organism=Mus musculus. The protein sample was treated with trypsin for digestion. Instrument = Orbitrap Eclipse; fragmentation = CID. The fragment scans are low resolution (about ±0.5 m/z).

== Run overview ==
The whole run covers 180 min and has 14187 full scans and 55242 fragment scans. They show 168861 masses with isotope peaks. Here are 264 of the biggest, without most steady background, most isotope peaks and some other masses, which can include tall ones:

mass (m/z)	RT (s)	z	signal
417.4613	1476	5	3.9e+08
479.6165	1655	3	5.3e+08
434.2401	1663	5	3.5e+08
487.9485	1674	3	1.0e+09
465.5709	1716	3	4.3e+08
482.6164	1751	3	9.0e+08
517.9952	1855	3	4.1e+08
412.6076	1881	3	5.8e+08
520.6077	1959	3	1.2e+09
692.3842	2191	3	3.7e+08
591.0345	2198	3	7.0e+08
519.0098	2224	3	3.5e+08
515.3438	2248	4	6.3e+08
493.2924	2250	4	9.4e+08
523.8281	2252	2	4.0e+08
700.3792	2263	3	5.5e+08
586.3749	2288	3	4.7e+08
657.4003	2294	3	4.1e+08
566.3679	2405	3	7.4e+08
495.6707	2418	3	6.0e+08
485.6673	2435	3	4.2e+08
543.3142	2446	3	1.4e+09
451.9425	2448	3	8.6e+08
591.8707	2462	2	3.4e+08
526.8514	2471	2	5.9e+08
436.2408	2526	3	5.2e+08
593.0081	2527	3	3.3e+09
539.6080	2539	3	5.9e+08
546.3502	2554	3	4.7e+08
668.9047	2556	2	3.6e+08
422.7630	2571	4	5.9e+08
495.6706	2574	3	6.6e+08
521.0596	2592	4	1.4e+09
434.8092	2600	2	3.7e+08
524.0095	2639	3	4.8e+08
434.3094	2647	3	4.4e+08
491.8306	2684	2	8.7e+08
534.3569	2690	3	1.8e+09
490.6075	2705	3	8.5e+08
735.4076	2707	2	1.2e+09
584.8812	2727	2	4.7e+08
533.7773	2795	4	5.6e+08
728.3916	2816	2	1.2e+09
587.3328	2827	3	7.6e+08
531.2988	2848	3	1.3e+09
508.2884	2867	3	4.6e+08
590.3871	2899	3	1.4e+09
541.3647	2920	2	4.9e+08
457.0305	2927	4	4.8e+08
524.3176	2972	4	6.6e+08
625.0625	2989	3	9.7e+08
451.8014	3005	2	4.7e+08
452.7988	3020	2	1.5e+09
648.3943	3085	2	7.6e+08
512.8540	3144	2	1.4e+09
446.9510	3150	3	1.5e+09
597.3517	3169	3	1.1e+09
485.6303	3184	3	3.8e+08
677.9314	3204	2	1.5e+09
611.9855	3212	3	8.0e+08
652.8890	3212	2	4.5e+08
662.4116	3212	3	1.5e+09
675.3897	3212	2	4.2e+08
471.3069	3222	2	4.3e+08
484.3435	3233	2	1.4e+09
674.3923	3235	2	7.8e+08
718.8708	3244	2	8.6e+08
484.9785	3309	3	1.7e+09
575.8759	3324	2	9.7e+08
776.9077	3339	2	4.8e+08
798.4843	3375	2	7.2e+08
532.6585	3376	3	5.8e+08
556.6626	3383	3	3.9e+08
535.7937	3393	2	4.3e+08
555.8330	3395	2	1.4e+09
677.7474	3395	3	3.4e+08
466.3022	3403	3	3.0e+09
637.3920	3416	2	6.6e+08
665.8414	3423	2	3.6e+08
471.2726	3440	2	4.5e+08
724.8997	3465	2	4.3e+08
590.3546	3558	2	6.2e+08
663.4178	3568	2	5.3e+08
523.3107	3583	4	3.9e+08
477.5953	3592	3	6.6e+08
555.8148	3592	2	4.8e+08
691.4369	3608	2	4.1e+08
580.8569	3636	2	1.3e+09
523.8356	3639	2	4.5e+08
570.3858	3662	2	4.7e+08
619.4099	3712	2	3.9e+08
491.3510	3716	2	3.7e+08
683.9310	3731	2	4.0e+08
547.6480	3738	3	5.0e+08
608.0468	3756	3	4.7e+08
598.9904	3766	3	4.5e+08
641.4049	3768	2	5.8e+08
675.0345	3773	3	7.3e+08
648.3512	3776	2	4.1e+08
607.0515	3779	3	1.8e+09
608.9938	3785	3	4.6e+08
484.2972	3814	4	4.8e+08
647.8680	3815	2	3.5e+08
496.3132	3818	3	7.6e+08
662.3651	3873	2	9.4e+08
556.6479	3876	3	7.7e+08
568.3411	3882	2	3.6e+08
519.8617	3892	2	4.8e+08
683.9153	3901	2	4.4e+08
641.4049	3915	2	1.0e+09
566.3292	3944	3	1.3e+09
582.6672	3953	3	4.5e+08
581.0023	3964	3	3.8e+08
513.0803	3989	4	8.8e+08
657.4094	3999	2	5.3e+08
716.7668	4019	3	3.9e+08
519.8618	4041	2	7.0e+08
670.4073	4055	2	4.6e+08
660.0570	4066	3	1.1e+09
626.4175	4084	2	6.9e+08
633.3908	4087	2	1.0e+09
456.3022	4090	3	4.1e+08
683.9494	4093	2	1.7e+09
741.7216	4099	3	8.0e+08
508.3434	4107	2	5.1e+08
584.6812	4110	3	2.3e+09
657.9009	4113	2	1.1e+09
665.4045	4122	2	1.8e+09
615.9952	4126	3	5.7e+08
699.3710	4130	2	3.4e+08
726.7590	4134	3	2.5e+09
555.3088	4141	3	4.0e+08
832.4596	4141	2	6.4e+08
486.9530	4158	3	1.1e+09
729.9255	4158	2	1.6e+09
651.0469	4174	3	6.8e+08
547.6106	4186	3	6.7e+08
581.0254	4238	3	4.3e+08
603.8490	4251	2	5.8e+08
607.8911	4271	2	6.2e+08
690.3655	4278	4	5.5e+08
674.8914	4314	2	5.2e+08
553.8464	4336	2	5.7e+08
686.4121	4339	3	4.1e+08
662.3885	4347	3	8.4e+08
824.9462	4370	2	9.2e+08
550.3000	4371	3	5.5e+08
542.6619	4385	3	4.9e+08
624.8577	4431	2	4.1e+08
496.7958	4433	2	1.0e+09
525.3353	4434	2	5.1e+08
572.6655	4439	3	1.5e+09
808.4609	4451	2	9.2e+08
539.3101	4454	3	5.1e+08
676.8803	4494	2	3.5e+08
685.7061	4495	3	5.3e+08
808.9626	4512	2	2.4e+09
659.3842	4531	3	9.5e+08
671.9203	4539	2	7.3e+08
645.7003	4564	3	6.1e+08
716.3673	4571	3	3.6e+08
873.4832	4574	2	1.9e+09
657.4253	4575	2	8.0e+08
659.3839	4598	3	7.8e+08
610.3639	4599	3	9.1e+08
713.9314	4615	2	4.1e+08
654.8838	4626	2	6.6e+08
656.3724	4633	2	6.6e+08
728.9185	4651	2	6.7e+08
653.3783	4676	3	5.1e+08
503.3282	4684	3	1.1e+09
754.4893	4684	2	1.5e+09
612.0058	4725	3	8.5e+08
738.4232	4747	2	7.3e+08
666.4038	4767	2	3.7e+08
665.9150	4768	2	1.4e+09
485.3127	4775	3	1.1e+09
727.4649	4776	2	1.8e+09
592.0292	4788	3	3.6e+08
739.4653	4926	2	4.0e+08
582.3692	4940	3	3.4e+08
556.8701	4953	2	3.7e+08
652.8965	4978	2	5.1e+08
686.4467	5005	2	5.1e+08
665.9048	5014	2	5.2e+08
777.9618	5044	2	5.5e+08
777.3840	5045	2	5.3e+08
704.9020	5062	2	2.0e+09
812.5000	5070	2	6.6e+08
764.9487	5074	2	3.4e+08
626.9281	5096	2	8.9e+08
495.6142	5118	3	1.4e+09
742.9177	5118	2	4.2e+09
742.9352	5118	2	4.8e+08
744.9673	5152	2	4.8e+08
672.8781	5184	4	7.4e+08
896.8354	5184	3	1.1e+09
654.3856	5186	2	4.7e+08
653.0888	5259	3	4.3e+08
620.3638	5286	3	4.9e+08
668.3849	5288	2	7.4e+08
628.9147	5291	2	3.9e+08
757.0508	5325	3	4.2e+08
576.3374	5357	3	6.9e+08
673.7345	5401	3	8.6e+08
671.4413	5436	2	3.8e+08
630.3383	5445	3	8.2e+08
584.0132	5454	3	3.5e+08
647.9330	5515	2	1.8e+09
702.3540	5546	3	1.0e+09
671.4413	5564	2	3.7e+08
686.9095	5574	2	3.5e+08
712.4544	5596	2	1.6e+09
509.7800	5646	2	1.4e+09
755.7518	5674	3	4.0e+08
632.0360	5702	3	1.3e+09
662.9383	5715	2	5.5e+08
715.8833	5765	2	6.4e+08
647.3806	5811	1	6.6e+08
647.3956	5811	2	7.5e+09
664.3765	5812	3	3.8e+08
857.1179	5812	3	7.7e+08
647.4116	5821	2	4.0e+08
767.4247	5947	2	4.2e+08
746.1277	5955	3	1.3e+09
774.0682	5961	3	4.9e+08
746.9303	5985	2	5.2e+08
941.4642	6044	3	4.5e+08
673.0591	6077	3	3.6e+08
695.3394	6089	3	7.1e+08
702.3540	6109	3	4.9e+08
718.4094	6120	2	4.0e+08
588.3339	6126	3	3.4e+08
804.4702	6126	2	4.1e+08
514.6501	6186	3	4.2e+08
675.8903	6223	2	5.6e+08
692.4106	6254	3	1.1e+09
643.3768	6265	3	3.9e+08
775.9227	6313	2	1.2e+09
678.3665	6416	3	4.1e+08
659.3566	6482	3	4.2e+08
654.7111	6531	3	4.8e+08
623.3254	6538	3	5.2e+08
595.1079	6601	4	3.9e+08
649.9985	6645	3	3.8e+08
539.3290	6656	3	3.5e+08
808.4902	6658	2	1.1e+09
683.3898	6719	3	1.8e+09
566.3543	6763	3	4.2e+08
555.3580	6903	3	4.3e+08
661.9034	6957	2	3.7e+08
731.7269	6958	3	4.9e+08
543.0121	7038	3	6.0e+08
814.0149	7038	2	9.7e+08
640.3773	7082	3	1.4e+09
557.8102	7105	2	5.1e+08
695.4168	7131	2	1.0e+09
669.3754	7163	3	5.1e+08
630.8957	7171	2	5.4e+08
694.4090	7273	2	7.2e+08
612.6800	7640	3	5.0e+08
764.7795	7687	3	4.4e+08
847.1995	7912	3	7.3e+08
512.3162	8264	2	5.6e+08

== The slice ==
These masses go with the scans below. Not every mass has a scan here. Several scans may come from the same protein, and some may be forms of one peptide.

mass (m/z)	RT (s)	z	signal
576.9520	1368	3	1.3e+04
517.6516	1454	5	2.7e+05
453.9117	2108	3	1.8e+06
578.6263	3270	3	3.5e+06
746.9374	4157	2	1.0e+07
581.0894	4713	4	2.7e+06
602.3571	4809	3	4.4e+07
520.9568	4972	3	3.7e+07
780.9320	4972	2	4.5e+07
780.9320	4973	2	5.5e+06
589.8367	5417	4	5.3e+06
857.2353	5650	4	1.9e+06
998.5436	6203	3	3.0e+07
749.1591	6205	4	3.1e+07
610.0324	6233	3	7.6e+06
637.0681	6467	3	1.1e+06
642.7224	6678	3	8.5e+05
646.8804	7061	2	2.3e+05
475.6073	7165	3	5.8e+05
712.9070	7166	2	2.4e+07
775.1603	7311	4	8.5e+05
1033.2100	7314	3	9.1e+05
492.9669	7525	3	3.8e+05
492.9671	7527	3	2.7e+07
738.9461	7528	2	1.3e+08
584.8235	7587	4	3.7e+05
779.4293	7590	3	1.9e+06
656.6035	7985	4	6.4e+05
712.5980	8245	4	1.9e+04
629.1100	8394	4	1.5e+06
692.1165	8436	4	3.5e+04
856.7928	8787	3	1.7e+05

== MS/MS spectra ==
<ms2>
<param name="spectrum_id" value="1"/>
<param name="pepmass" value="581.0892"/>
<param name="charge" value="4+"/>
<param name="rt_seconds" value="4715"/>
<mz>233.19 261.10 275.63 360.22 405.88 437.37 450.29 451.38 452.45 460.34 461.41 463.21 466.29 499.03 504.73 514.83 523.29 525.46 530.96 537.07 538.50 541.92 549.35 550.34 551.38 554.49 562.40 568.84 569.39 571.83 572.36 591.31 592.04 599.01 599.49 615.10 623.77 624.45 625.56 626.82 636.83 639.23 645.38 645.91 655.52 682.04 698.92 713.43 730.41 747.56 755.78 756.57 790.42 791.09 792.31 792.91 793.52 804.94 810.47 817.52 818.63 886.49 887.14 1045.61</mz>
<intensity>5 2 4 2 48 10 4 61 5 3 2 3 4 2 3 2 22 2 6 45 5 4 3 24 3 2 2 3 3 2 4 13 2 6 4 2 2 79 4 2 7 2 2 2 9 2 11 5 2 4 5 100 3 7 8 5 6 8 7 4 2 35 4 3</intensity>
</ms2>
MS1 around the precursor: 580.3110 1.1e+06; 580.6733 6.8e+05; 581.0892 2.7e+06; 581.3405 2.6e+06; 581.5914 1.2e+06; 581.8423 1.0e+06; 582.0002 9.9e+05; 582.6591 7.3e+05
Peaks accounted for: [(451.38, "y1"), (550.34, "y2"), (713.43, "y3"), (810.47, "y4"), (405.88, "y4^2"), (792.91, "y12^2"), (599.01, "b6^2"), (655.52, "b7^2"), (698.92, "b8^2"), (756.57, "b9^2"), (804.94, "b10^2"), (886.49, "b11^2"), (452.45, "y1 M+1"), (551.38, "y2 M+1")]
Rank 1: [TMTpro]-K[TMTpro]MDVGGLSDPYVK[TMTpro] (near certain, 99%)
Protein: Synaptotagmin-1 (Syt1, P46096) (or a close relative)

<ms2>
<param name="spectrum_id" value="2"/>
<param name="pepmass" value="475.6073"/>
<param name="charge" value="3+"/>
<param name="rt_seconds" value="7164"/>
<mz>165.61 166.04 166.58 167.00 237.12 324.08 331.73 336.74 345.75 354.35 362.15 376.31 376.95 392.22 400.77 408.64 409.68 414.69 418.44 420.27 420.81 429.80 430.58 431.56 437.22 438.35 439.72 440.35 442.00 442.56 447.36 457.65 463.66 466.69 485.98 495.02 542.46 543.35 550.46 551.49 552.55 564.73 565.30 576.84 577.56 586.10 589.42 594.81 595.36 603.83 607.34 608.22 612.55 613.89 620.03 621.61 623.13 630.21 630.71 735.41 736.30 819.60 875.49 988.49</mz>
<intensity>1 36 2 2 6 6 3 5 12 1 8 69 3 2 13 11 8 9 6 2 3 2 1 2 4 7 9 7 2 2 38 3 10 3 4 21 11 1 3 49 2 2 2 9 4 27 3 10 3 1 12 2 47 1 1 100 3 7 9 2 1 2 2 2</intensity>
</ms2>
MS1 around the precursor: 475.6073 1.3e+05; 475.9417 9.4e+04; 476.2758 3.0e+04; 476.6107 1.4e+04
Peaks accounted for: [(166.04, "y1"), (237.12, "y2"), (324.08, "y3"), (437.22, "y4"), (550.46, "y5"), (607.34, "y6"), (735.41, "y7"), (418.44, "b1"), (589.42, "b3"), (345.75, "b4^2"), (875.49, "b6"), (438.35, "b6^2"), (495.02, "b7^2"), (551.49, "b8^2"), (594.81, "b9^2"), (630.71, "b10^2"), (400.77, "b5-H2O^2"), (485.98, "b7-H2O^2"), (542.46, "b8-H2O^2"), (586.10, "b9-H2O^2"), (621.61, "b10-H2O^2"), (447.36, "a2"), (608.22, "y6 M+1"), (736.30, "y7 M+1")]
Rank 1: [TMTpro]-LGNTQGIISAF (very likely, 90%)
Protein: ATP synthase peripheral stalk subunit OSCP, mitochondrial (Atp5po, Q9DB20)

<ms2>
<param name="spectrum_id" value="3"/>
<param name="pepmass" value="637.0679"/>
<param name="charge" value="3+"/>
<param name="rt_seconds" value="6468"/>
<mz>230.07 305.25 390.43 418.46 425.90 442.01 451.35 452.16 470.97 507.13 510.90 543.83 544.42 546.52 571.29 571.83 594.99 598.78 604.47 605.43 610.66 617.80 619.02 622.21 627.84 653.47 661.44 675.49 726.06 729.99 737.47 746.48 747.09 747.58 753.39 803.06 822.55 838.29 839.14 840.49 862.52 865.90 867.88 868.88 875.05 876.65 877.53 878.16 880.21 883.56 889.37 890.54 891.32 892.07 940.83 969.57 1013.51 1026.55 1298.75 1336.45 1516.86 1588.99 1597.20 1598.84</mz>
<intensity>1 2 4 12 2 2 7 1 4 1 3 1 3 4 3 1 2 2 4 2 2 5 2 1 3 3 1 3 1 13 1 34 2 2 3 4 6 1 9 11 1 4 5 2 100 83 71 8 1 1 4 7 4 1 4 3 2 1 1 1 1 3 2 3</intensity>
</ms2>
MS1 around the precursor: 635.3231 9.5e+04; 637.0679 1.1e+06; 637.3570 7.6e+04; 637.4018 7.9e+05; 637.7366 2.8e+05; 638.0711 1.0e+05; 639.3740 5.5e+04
Peaks accounted for: [(451.35, "y1"), (940.83, "y3"), (470.97, "y3^2"), (544.42, "y4^2"), (653.47, "y6^2"), (746.48, "y7^2"), (418.46, "b1"), (604.47, "b2"), (675.49, "b3"), (822.55, "b4"), (969.57, "b5"), (729.99, "b7^2"), (390.43, "a1"), (452.16, "y1 M+1"), (605.43, "b2 M+1")]
Rank 1: [TMTpro]-IWAFFGK[TMTpro]K[TMTpro] (near certain, 99%)
Protein: Recoverin (Rcvrn, P34057)

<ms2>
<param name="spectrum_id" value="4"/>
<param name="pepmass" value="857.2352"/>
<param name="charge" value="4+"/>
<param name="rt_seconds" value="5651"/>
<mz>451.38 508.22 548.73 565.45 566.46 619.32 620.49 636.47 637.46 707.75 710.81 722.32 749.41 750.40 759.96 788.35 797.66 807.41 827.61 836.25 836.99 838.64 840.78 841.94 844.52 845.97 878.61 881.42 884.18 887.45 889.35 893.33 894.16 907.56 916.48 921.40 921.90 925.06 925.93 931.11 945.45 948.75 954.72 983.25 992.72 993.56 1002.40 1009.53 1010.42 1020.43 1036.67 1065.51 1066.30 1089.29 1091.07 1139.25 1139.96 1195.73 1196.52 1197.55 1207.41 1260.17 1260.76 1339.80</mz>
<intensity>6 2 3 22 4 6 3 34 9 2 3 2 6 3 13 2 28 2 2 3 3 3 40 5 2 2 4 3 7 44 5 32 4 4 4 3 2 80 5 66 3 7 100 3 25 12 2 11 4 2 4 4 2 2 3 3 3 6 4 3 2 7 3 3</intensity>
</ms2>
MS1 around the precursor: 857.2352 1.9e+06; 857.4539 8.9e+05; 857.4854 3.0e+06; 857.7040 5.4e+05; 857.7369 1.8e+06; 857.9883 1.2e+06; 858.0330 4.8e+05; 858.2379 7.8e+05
Peaks accounted for: [(451.38, "y1"), (565.45, "y2"), (636.47, "y3"), (749.41, "y4"), (907.56, "y6"), (1036.67, "y7"), (1139.25, "b11^2"), (759.96, "b11^3"), (1195.73, "b12^2"), (797.66, "b12^3"), (840.78, "b13^3"), (931.11, "b16^3"), (954.72, "b17^3"), (838.64, "a2"), (893.33, "y13^2 or b15^3"), (566.46, "y2 M+1"), (637.46, "y3 M+1"), (750.40, "y4 M+1")]
Rank 1: [TMTpro]-K[TMTpro]EDDK[TMTpro]LTEEEFIEGTLANK[TMTpro] (near certain, 99%)
Protein: Recoverin (Rcvrn, P34057)

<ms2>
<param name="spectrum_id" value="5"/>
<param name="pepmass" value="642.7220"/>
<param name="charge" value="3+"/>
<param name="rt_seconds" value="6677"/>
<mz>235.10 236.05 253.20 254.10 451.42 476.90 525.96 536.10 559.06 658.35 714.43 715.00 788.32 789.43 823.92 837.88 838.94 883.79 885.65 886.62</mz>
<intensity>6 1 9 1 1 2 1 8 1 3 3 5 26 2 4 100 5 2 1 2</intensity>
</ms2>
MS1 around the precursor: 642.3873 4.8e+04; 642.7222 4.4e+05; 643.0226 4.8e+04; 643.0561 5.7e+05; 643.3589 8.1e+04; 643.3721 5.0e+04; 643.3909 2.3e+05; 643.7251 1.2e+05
Peaks accounted for: [(253.20, "y2"), (536.10, "b4^2"), (658.35, "b6^2"), (714.43, "b7^2"), (788.32, "b8^2"), (837.88, "b9^2"), (235.10, "y2-H2O")]
Rank 1: [TMTpro]-SVFK[TMTpro]PFIFVPH (near certain, 99%)
Protein: Secernin-3 (Scrn3, Q3TMH2)

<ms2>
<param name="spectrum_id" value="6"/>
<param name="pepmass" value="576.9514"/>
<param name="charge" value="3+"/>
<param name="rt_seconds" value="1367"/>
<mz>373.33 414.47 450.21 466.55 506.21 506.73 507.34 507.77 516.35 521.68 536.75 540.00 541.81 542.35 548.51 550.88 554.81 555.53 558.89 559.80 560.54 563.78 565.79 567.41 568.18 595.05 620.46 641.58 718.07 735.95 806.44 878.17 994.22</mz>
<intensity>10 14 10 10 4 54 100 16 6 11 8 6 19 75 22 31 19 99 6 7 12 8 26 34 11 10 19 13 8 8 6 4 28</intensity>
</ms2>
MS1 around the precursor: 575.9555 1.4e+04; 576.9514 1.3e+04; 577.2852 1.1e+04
Peaks accounted for: no assignments
Rank 1: not identified

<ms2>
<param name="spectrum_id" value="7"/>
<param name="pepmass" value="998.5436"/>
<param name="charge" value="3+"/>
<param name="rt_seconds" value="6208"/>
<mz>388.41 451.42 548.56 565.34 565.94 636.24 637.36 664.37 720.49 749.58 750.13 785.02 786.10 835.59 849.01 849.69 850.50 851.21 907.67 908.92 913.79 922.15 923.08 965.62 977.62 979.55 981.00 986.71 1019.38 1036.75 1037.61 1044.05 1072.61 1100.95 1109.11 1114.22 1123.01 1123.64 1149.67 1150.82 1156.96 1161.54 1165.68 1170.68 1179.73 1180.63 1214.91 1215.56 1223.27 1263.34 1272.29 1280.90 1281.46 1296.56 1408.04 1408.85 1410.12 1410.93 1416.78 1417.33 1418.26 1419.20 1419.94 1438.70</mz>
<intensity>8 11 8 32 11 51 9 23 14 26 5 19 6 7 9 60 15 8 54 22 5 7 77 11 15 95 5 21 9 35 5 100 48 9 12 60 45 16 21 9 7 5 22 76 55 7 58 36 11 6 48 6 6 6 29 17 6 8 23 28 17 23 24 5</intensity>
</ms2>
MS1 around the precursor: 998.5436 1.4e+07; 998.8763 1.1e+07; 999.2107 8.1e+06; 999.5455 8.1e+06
Relative to scan 4, the neutral mass is about 432.30 Da lighter. Recurring here: scan 4's y1, y2, y4, y6 and y7. Shifted by that mass, divided by the ion's charge: that scan's b11^2 to 923.08 (b10^2 here), b12^2 to 979.55 (b11^2 here).
Peaks accounted for: [(451.42, "y1"), (565.34, "y2"), (749.58, "y4"), (907.67, "y6"), (1036.75, "y7"), (1149.67, "y8"), (1165.68, "y15^2"), (1223.27, "y16^2"), (1280.90, "y17^2"), (664.37, "b3"), (720.49, "b7^2"), (785.02, "b8^2"), (849.69, "b9^2"), (923.08, "b10^2"), (979.55, "b11^2"), (1044.05, "b12^2"), (1072.61, "b13^2"), (1123.01, "b14^2"), (1179.73, "b15^2"), (1215.56, "b16^2"), (1272.29, "b17^2"), (1156.96, "y15-H2O^2"), (1114.22, "b14-H2O^2"), (1170.68, "b15-H2O^2"), (1263.34, "b17-H2O^2"), (636.24, "a3 or y3"), (1037.61, "y7 M+1"), (1150.82, "y8 M+1")]
Rank 1: [TMTpro]-EDDK[TMTpro]LTEEEFIEGTLANK[TMTpro] (near certain, 99%)
Protein: Recoverin (Rcvrn, P34057)

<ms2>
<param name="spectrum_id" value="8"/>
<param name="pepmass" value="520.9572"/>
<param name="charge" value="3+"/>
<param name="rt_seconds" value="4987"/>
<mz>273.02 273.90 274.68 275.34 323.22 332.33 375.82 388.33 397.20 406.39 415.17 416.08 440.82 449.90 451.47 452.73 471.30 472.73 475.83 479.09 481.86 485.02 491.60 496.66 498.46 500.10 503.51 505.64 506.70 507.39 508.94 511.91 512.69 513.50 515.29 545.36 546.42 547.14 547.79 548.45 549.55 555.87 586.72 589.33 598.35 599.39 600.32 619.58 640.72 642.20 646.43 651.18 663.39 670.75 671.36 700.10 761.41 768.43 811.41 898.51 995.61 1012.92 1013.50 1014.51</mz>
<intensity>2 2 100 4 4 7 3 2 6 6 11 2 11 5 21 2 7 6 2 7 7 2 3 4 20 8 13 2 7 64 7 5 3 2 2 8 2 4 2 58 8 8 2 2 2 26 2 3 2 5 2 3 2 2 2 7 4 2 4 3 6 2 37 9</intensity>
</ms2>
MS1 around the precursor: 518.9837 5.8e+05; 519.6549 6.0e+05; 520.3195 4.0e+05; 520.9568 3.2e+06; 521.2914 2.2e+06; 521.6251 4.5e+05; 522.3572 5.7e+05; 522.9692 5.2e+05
Peaks accounted for: [(451.47, "y1"), (548.45, "y2"), (274.68, "y2^2"), (663.39, "y3"), (375.82, "y4^2"), (481.86, "y6^2"), (599.39, "b2"), (811.41, "b4"), (406.39, "b4^2"), (898.51, "b5"), (449.90, "b5^2"), (1013.50, "b6"), (507.39, "b6^2"), (646.43, "y3-NH3"), (440.82, "b5-H2O^2"), (498.46, "b6-H2O^2"), (549.55, "y2 M+1"), (600.32, "b2 M+1"), (1014.51, "b6 M+1")]
Rank 1: [TMTpro]-FFPDSDPK[TMTpro] (near certain, 99%)
Protein: Recoverin (Rcvrn, P34057)

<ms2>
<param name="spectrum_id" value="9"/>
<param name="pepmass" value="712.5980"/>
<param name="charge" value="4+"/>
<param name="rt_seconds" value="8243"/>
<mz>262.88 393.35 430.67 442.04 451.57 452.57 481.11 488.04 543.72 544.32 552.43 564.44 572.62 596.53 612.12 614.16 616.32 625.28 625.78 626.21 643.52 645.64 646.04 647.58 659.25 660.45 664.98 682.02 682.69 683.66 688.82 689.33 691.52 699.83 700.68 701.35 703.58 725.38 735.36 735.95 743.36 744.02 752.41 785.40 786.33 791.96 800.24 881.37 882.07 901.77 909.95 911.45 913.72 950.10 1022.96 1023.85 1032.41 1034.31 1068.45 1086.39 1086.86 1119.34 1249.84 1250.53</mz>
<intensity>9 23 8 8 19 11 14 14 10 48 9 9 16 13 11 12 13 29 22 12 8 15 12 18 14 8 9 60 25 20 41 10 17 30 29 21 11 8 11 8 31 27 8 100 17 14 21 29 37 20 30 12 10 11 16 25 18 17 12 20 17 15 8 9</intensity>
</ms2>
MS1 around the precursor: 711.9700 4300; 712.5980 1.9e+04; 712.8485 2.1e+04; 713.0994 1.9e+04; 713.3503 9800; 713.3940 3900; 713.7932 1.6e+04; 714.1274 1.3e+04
Peaks accounted for: [(785.40, "y7"), (393.35, "y7^2"), (699.83, "y12^2"), (743.36, "y13^2"), (800.24, "y14^2"), (881.37, "y15^2"), (909.95, "y16^2"), (442.04, "b4^2"), (1086.39, "b6"), (682.02, "b8^2"), (1032.41, "b14^2"), (735.36, "b3-H2O"), (1068.45, "b6-H2O"), (1022.96, "b14-H2O^2"), (725.38, "a3"), (786.33, "y7 M+1")]
Rank 1: [TMTpro]-FWDEFGYLSANWNQPPSSELR (near certain, 99%)
Protein: ATPase MORC2A (Morc2a, Q69ZX6)

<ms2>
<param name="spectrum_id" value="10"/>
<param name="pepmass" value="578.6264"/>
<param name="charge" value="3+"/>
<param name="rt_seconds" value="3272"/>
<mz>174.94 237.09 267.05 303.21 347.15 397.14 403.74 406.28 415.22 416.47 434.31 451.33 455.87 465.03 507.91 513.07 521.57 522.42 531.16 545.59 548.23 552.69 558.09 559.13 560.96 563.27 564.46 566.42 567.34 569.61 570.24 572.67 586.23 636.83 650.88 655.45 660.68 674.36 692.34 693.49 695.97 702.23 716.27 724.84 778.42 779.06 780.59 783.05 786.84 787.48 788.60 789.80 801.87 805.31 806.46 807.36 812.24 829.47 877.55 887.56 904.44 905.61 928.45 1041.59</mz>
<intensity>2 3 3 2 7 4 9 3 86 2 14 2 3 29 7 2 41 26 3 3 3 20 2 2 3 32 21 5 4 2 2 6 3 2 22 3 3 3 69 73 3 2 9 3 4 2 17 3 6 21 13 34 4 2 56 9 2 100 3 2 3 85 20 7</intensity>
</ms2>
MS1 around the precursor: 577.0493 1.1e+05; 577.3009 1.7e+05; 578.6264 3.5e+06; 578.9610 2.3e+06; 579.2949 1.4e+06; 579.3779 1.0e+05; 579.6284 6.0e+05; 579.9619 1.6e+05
Peaks accounted for: [(303.21, "y2"), (434.31, "y3"), (563.27, "y4"), (692.34, "y5"), (829.47, "y6"), (415.22, "y6^2"), (928.45, "y7"), (465.03, "y7^2"), (1041.59, "y8"), (521.57, "y8^2"), (693.49, "b3"), (806.46, "b4"), (403.74, "b4^2"), (905.61, "b5"), (650.88, "b8^2"), (716.27, "b9^2"), (780.59, "b10^2"), (674.36, "y5-H2O"), (807.36, "b4 M+1")]
Rank 1: [TMTpro]-C[Carbamidomethyl]VELVHEEMQR (near certain, 99%)
Protein: Dynamin-1-like protein (Dnm1l, Q8K1M6)

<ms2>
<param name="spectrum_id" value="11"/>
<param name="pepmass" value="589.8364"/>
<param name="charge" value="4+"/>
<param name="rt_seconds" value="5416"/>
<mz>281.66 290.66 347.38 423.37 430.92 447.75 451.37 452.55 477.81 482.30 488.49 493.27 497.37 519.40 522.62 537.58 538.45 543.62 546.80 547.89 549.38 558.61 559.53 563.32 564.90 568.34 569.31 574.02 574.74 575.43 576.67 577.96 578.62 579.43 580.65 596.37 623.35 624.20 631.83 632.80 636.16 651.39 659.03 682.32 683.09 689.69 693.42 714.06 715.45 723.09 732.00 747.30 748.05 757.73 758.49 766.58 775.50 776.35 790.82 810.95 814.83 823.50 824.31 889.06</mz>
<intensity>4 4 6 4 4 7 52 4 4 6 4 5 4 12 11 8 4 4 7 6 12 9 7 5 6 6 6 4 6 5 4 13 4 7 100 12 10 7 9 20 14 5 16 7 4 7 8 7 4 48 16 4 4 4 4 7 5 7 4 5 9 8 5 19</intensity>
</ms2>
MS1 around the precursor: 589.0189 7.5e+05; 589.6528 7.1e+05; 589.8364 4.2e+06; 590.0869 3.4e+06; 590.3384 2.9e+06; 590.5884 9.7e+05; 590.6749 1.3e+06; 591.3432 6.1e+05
Peaks accounted for: [(451.37, "y1"), (580.65, "y2"), (693.42, "y3"), (519.40, "b2"), (689.69, "b4"), (596.37, "b9^2"), (631.83, "b10^2"), (732.00, "b12^2"), (889.06, "b15^2"), (723.09, "b12-H2O^2"), (632.80, "y9^2 or b3"), (452.55, "y1 M+1")]
Rank 1: [TMTpro]-TLLGSSDNVATVSNIEK[TMTpro] (near certain, 99%)
Protein: Soluble lamin-associated protein of 75 kDa (Fam169a, Q5XG69)

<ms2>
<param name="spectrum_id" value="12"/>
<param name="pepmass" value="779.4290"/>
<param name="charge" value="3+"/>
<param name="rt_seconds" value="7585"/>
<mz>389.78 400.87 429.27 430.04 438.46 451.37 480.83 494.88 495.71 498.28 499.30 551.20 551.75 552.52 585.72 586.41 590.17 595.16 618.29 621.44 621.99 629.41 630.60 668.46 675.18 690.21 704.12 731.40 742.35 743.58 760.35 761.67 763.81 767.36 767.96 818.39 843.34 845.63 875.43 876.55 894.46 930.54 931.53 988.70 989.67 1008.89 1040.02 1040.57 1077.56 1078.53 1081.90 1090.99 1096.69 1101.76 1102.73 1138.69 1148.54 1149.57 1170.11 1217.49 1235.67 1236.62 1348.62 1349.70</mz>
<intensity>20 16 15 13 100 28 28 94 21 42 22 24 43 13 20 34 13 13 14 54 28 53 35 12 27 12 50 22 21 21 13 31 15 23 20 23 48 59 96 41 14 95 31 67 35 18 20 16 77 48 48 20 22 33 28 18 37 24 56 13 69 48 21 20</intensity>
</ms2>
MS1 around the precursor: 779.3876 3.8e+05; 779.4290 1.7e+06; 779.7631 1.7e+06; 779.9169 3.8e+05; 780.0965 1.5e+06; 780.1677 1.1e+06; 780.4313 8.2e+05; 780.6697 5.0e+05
Compared with scan 2, the neutral mass is about 911.47 Da heavier. Shared peaks include that scan's b6 and b9^2. Shifted by that mass: that scan's y1 to 1077.56 (y9 here), y2 to 1148.54 (y10 here), y3 to 1235.67 (y11 here), y4 to 1348.62 (y12 here).
Peaks accounted for: [(498.28, "y4"), (629.41, "y5"), (742.35, "y6"), (843.34, "y7"), (930.54, "y8"), (1077.56, "y9"), (1148.54, "y10"), (1235.67, "y11"), (618.29, "y11^2"), (1348.62, "y12"), (675.18, "y12^2"), (731.40, "y13^2"), (760.35, "y14^2"), (818.39, "b5"), (875.43, "b6"), (988.70, "b7"), (1101.76, "b8"), (595.16, "b9^2"), (704.12, "b11^2"), (1081.90, "b18^2"), (845.63, "b14-H2O^2"), (621.44, "y17^3 or b10-H2O^2"), (876.55, "b6 M+1"), (989.67, "b7 M+1"), (1078.53, "y9 M+1"), (1102.73, "b8 M+1"), (1149.57, "y10 M+1"), (1236.62, "y11 M+1"), (1349.70, "y12 M+1")]
Rank 1: [TMTpro]-LGNTQGIISAFSTIMSVHR (near certain, 99%)
Protein: ATP synthase peripheral stalk subunit OSCP, mitochondrial (Atp5po, Q9DB20)

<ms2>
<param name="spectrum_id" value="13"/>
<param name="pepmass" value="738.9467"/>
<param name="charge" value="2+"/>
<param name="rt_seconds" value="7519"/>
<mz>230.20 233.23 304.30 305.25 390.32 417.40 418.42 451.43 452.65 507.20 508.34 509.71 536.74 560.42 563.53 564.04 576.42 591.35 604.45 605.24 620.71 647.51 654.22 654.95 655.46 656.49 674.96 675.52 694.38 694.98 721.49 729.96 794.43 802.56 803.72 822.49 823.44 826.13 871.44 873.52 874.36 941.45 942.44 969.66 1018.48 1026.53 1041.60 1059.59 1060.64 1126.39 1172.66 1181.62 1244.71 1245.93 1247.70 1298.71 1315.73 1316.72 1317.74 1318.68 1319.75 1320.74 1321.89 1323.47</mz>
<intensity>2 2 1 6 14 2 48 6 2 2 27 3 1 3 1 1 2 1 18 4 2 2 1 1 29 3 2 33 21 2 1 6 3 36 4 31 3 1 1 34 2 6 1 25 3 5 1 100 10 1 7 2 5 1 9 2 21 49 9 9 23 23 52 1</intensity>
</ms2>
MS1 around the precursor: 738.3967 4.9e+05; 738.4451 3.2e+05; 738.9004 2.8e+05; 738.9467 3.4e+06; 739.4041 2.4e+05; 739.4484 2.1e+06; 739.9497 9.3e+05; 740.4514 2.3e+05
Against scan 3, this peptide measures about 432.30 Da lighter. The peaks in common include that scan's b1, b2, b3, b4, b5 and y1. Moved by the same mass: scan 3's y3 to 508.34 (y2 here).
Peaks accounted for: [(451.43, "y1"), (508.34, "y2"), (655.46, "y3"), (802.56, "y4"), (873.52, "y5"), (1059.59, "y6"), (418.42, "b1"), (604.45, "b2"), (675.52, "b3"), (822.49, "b4"), (969.66, "b5"), (1026.53, "b6"), (390.32, "a1"), (576.42, "a2"), (647.51, "a3"), (729.96, "precursor-H2O^2"), (656.49, "y3 M+1"), (803.72, "y4 M+1"), (823.44, "b4 M+1"), (874.36, "y5 M+1"), (1060.64, "y6 M+1")]
Rank 1: [TMTpro]-IWAFFGK[TMTpro] (near certain, 99%)
Protein: Recoverin (Rcvrn, P34057)

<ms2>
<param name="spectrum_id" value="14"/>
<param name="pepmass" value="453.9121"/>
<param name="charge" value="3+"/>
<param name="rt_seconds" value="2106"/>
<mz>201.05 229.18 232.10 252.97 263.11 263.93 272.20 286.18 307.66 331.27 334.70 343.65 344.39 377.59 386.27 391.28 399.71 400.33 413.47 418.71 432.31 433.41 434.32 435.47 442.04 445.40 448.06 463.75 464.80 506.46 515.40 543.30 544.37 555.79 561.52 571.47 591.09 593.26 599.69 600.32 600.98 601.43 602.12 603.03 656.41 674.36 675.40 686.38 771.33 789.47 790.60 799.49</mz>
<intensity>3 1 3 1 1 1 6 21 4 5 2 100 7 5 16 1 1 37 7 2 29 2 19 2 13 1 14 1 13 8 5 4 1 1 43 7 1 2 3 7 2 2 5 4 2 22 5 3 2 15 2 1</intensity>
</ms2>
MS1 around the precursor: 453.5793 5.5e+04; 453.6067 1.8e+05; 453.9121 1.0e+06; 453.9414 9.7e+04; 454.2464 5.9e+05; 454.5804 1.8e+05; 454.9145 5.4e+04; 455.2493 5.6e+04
Peaks accounted for: [(232.10, "y2"), (331.27, "y3"), (432.31, "y4"), (561.52, "y5"), (674.36, "y6"), (789.47, "y7"), (434.32, "b1"), (571.47, "b2"), (286.18, "b2^2"), (686.38, "b3"), (343.65, "b3^2"), (799.49, "b4"), (400.33, "b4^2"), (464.80, "b5^2"), (515.40, "b6^2"), (386.27, "y7-H2O^2"), (448.06, "precursor-H2O^3"), (433.41, "y4 M+1"), (435.47, "b1 M+1"), (675.40, "y6 M+1"), (790.60, "y7 M+1")]
Rank 1: [TMTpro]-EHDLETVGR (near certain, 99%)
Protein: Potassium voltage-gated channel subfamily V member 2 (Kcnv2, Q8CFS6)

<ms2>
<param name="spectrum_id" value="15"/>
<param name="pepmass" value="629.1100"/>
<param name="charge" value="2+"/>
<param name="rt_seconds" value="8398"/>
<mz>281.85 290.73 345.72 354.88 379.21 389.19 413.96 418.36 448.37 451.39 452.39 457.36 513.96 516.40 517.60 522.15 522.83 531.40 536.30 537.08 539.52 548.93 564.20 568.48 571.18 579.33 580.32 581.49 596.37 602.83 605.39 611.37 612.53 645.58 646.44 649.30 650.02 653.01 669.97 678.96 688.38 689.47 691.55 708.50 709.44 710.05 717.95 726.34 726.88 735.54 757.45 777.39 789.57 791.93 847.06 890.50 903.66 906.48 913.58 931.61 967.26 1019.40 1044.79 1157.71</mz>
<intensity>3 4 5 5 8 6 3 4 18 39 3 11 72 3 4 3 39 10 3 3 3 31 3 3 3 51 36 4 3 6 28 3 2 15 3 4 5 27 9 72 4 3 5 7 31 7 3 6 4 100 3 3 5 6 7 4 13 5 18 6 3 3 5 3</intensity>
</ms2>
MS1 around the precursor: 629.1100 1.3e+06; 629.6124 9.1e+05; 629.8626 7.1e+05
Peaks accounted for: no assignments
Rank 1: not identified

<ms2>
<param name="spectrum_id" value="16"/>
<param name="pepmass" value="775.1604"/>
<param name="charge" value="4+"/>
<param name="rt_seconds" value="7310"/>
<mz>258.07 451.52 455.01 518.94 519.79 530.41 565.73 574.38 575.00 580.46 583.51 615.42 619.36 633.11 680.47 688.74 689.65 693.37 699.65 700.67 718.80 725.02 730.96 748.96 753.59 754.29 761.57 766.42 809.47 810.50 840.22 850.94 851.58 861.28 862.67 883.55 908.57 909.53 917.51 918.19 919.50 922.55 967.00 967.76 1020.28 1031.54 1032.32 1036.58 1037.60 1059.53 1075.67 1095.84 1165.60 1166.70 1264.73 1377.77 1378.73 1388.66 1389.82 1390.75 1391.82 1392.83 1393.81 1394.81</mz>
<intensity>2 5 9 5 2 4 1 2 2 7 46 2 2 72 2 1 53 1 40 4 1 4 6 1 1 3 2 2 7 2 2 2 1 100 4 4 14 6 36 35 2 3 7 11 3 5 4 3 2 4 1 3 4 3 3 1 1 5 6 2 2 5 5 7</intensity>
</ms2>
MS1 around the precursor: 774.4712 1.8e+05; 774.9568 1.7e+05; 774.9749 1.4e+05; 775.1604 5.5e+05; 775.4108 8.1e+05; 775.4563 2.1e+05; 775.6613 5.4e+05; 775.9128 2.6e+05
Peaks accounted for: [(451.52, "y1"), (580.46, "y2"), (922.55, "y5"), (1059.53, "y6"), (530.41, "y6^2"), (699.65, "y10^2"), (861.28, "y12^2"), (917.51, "y13^2"), (967.00, "y14^2"), (1031.54, "y15^2"), (1095.84, "y16^2"), (730.96, "y16^3"), (680.47, "b3"), (809.47, "b4"), (908.57, "b5"), (455.01, "b5^2"), (1036.58, "b6"), (1165.60, "b7"), (583.51, "b7^2"), (1264.73, "b8"), (633.11, "b8^2"), (689.65, "b9^2"), (850.94, "b11^2"), (1020.28, "b15^2"), (810.50, "b4 M+1"), (909.53, "b5 M+1"), (1037.60, "b6 M+1"), (1166.70, "b7 M+1")]
Rank 1: [TMTpro]-LFDEVQEVIYC[Carbamidomethyl]PAAVHNDLEK[TMTpro] (near certain, 99%)
Protein: Secernin-3 (Scrn3, Q3TMH2)

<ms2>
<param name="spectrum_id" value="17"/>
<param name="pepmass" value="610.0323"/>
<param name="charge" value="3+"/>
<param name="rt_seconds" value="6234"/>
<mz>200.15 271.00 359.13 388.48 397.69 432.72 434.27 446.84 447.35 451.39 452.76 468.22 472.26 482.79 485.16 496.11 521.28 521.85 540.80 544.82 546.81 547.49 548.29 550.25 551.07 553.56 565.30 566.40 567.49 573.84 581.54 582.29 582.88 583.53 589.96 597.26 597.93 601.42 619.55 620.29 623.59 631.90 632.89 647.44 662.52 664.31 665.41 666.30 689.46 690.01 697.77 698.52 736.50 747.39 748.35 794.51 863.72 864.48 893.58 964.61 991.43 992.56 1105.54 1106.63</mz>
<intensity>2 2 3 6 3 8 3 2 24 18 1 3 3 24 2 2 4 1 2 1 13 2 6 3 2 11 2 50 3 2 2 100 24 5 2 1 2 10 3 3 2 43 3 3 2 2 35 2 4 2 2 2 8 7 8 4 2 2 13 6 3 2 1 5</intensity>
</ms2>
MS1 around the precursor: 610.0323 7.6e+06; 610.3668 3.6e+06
Peaks accounted for: [(451.39, "y1"), (566.40, "y2"), (665.41, "y3"), (736.50, "y4"), (432.72, "y5^2"), (468.22, "y6^2"), (794.51, "b4"), (893.58, "b5"), (447.35, "b5^2"), (964.61, "b6"), (482.79, "b6^2"), (546.81, "b7^2"), (582.29, "b8^2"), (631.90, "b9^2"), (434.27, "y1-NH3"), (548.29, "y2-H2O"), (647.44, "y3-H2O"), (567.49, "y2 M+1"), (666.30, "y3 M+1")]
Rank 1: [TMTpro]-FQTLVAQAVDK[TMTpro] (near certain, 99%)
Protein: Putative nucleotidyltransferase MAB21L1 (Mab21l1, O70299) (or a close relative)

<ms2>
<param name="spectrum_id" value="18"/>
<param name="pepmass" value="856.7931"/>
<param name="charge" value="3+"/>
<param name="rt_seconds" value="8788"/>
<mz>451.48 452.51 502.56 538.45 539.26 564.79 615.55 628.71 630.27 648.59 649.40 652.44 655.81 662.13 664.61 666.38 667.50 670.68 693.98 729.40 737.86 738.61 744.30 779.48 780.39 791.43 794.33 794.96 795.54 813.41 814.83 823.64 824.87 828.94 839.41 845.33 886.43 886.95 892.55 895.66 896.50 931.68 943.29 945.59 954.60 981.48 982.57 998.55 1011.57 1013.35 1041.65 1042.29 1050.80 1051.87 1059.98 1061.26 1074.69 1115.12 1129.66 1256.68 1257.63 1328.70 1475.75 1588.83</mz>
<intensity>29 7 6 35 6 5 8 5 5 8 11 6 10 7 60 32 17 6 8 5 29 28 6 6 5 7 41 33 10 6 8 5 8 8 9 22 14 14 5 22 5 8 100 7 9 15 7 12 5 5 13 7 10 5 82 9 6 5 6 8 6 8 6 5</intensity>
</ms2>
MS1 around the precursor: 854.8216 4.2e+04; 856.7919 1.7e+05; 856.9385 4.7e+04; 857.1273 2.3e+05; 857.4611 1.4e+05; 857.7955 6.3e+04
Peaks accounted for: [(451.48, "y1"), (538.45, "y2"), (666.38, "y3"), (779.48, "y4"), (981.48, "y6"), (615.55, "b2"), (813.41, "b4"), (1256.68, "b7"), (664.61, "b8^2"), (737.86, "b9^2"), (794.33, "b10^2"), (895.66, "b12^2"), (1059.98, "b15^2"), (649.40, "y3-NH3"), (886.43, "b12-H2O^2"), (943.29, "b13-H2O^2"), (655.81, "b8-H2O^2 or b8-NH3^2"), (1050.80, "b15-H2O^2 or y15-NH3^2"), (539.26, "y2 M+1"), (667.50, "y3 M+1"), (982.57, "y6 M+1"), (1257.63, "b7 M+1")]
Rank 1: [TMTpro]-FYPTEWQAFIDSLQSK[TMTpro] (near certain, 99%)
Protein: Nucleolar protein 16 (Nop16, Q9CPT5)

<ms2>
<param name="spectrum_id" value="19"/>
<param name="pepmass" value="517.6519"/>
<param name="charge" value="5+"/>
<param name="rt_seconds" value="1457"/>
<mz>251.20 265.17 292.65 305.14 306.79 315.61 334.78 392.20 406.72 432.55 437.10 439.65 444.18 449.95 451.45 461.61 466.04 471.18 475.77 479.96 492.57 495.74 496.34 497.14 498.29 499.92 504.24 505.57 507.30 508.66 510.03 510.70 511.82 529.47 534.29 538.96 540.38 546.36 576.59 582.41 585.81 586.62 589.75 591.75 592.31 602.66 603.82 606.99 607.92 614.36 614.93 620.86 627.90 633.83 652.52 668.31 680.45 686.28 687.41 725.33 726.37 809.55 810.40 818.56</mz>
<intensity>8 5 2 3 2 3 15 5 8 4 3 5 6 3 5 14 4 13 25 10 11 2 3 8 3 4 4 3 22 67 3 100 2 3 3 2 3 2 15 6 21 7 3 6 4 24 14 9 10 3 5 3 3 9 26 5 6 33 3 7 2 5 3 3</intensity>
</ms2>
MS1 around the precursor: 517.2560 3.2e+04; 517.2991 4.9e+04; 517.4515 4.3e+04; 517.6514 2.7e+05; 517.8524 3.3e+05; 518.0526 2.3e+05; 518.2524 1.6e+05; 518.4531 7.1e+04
Peaks accounted for: [(451.45, "y1"), (508.66, "y2"), (668.31, "y3"), (334.78, "y3^2"), (725.33, "y4"), (510.70, "y10^3"), (652.52, "y14^3"), (686.28, "y15^3"), (392.20, "b1"), (479.96, "b6^2"), (726.37, "y4 M+1")]
Rank 1: [TMTpro]-SHTGDRPYQC[Carbamidomethyl]EHSGC[Carbamidomethyl]GK[TMTpro] (near certain, 99%)
Protein: Zinc finger protein 143 (Znf143, O70230)

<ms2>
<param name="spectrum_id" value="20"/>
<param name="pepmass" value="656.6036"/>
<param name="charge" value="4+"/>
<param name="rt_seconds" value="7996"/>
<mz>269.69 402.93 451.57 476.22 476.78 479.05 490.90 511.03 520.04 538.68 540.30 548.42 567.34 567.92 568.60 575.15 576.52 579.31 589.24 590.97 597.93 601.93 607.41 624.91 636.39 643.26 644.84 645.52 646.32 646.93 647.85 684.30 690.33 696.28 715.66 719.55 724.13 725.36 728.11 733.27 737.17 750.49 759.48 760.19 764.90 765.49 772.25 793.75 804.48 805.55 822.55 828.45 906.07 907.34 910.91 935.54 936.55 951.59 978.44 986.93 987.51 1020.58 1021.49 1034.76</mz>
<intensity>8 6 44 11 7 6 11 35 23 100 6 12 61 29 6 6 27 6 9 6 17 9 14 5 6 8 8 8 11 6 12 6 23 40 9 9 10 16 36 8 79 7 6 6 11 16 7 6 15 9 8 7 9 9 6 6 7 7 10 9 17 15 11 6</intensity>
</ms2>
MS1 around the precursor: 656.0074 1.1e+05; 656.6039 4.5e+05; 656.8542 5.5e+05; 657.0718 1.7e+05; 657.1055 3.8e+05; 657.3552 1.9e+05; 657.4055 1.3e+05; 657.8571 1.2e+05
Peaks accounted for: [(451.57, "y1"), (538.68, "y2"), (597.93, "y9^2"), (737.17, "y11^2"), (793.75, "y12^2"), (910.91, "y14^2"), (804.48, "b4"), (951.59, "b5"), (822.55, "b11^2"), (589.24, "y9-H2O^2"), (728.11, "y11-H2O^2"), (978.44, "b15-H2O^2"), (1034.76, "b16-H2O^2"), (715.66, "b9^2 or b3-H2O"), (805.55, "b4 M+1")]
Rank 1: [TMTpro]-LEWAFSLYDVDGNGTISK[TMTpro] (near certain, 99%)
Protein: Recoverin (Rcvrn, P34057)

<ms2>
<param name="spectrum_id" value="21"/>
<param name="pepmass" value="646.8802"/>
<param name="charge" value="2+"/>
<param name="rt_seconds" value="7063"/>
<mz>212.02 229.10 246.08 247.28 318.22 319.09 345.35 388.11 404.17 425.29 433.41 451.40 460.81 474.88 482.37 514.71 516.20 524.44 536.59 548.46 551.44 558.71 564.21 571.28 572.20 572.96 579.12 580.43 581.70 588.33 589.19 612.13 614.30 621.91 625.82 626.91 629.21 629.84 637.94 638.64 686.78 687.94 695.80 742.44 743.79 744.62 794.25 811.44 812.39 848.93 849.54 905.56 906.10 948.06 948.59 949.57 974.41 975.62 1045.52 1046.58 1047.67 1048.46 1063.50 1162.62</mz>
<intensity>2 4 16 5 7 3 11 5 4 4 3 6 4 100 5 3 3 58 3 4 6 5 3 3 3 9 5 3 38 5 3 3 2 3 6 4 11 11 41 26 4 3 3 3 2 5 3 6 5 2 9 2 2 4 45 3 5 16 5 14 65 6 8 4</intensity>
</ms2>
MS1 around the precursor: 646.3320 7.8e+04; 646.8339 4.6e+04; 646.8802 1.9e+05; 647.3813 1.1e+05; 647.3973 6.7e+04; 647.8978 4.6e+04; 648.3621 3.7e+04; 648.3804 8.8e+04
Peaks accounted for: [(246.08, "y2"), (345.35, "y3"), (742.44, "y7"), (551.44, "b2"), (849.54, "b5"), (948.59, "b6"), (1047.67, "b7"), (229.10, "y2-NH3"), (637.94, "precursor-H2O^2"), (949.57, "b6 M+1")]
Rank 1: [TMTpro]-VFSPNVVNL (near certain, 99%)
Protein: Dynamin-1-like protein (Dnm1l, Q8K1M6)

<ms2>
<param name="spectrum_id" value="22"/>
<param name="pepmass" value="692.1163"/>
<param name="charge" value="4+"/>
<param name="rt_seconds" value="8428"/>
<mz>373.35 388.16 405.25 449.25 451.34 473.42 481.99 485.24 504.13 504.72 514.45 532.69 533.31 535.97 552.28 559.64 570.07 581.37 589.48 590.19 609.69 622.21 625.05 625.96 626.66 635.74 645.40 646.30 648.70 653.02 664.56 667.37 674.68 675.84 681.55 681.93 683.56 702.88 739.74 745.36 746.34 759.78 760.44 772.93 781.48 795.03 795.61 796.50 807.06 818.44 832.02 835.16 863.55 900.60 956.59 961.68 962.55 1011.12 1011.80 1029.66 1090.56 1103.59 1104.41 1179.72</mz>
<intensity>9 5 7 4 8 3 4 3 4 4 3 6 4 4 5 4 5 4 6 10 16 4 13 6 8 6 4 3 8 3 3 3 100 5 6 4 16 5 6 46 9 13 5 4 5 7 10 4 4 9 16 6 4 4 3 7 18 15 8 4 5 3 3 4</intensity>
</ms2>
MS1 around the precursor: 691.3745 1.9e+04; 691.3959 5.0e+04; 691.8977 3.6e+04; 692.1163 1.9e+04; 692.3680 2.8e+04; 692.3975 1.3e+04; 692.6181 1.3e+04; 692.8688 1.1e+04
Peaks accounted for: [(405.25, "y3"), (533.31, "y4"), (745.36, "y6"), (373.35, "y6^2"), (625.05, "y8^2"), (681.55, "y9^2"), (832.02, "y11^2"), (581.37, "b2"), (956.59, "b5"), (1103.59, "b6"), (759.78, "b9^2"), (1011.12, "b11^2"), (674.68, "b11^3"), (746.34, "y6 M+1")]
Rank 1: [TMTpro]-EFLDFFWDIAK[TMTpro]PDQETR (near certain, 99%)
Protein: Myb-binding protein 1A (Mybbp1a, Q7TPV4)

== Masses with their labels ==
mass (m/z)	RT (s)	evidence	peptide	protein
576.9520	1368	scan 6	not assigned	-
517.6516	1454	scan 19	[TMTpro]-SHTGDRPYQC[Carbamidomethyl]EHSGC[Carbamidomethyl]GK[TMTpro]	Znf143
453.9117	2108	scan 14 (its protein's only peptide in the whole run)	[TMTpro]-EHDLETVGR	Kcnv2 (rests on one peptide)
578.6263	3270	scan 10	[TMTpro]-C[Carbamidomethyl]VELVHEEMQR	Dnm1l
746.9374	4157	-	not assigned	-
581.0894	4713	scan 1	[TMTpro]-K[TMTpro]MDVGGLSDPYVK[TMTpro]	Syt1 (or a close relative)
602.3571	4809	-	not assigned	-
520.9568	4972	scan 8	[TMTpro]-FFPDSDPK[TMTpro]	Rcvrn
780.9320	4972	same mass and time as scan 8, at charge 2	[TMTpro]-FFPDSDPK[TMTpro]	Rcvrn
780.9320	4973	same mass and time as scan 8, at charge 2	[TMTpro]-FFPDSDPK[TMTpro]	Rcvrn
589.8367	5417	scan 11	[TMTpro]-TLLGSSDNVATVSNIEK[TMTpro]	Fam169a
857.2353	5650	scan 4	[TMTpro]-K[TMTpro]EDDK[TMTpro]LTEEEFIEGTLANK[TMTpro]	Rcvrn
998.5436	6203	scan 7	[TMTpro]-EDDK[TMTpro]LTEEEFIEGTLANK[TMTpro]	Rcvrn
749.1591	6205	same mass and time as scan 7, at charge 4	[TMTpro]-EDDK[TMTpro]LTEEEFIEGTLANK[TMTpro]	Rcvrn
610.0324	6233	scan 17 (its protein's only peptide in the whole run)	[TMTpro]-FQTLVAQAVDK[TMTpro]	Mab21l1 (or a close relative) (rests on one peptide)
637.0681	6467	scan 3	[TMTpro]-IWAFFGK[TMTpro]K[TMTpro]	Rcvrn
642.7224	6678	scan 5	[TMTpro]-SVFK[TMTpro]PFIFVPH	Scrn3
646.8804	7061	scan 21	[TMTpro]-VFSPNVVNL	Dnm1l
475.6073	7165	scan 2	[TMTpro]-LGNTQGIISAF	Atp5po
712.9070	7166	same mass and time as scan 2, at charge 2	[TMTpro]-LGNTQGIISAF	Atp5po
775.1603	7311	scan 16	[TMTpro]-LFDEVQEVIYC[Carbamidomethyl]PAAVHNDLEK[TMTpro]	Scrn3
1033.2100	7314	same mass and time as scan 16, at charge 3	[TMTpro]-LFDEVQEVIYC[Carbamidomethyl]PAAVHNDLEK[TMTpro]	Scrn3
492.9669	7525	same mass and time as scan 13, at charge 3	[TMTpro]-IWAFFGK[TMTpro]	Rcvrn
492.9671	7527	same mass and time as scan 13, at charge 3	[TMTpro]-IWAFFGK[TMTpro]	Rcvrn
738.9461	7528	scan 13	[TMTpro]-IWAFFGK[TMTpro]	Rcvrn
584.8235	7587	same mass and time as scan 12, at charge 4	[TMTpro]-LGNTQGIISAFSTIMSVHR	Atp5po
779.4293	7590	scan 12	[TMTpro]-LGNTQGIISAFSTIMSVHR	Atp5po
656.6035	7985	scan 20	[TMTpro]-LEWAFSLYDVDGNGTISK[TMTpro]	Rcvrn
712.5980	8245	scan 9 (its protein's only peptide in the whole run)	[TMTpro]-FWDEFGYLSANWNQPPSSELR	Morc2a (rests on one peptide)
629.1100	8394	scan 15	not assigned	-
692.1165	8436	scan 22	[TMTpro]-EFLDFFWDIAK[TMTpro]PDQETR	Mybbp1a
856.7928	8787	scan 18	[TMTpro]-FYPTEWQAFIDSLQSK[TMTpro]	Nop16

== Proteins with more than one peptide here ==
- Scans 2 and 12: 2 peptides of ATP synthase peripheral stalk subunit OSCP, mitochondrial (Atp5po, Q9DB20). These scans cover residues 118-136 of its 213 residues.
- Scans 3, 4, 7, 8, 13 and 20: 6 peptides of Recoverin (Rcvrn, P34057). These scans cover residues 56-63, 102-119 and 155-180 of its 202 residues.
- Scans 5 and 16: 2 peptides of Secernin-3 (Scrn3, Q3TMH2). These scans cover residues 30-50 and 305-315 of its 418 residues.
- Scans 10 and 21: 2 peptides of Dynamin-1-like protein (Dnm1l, Q8K1M6). These scans cover residues 134-142 and 431-441 of its 736 residues.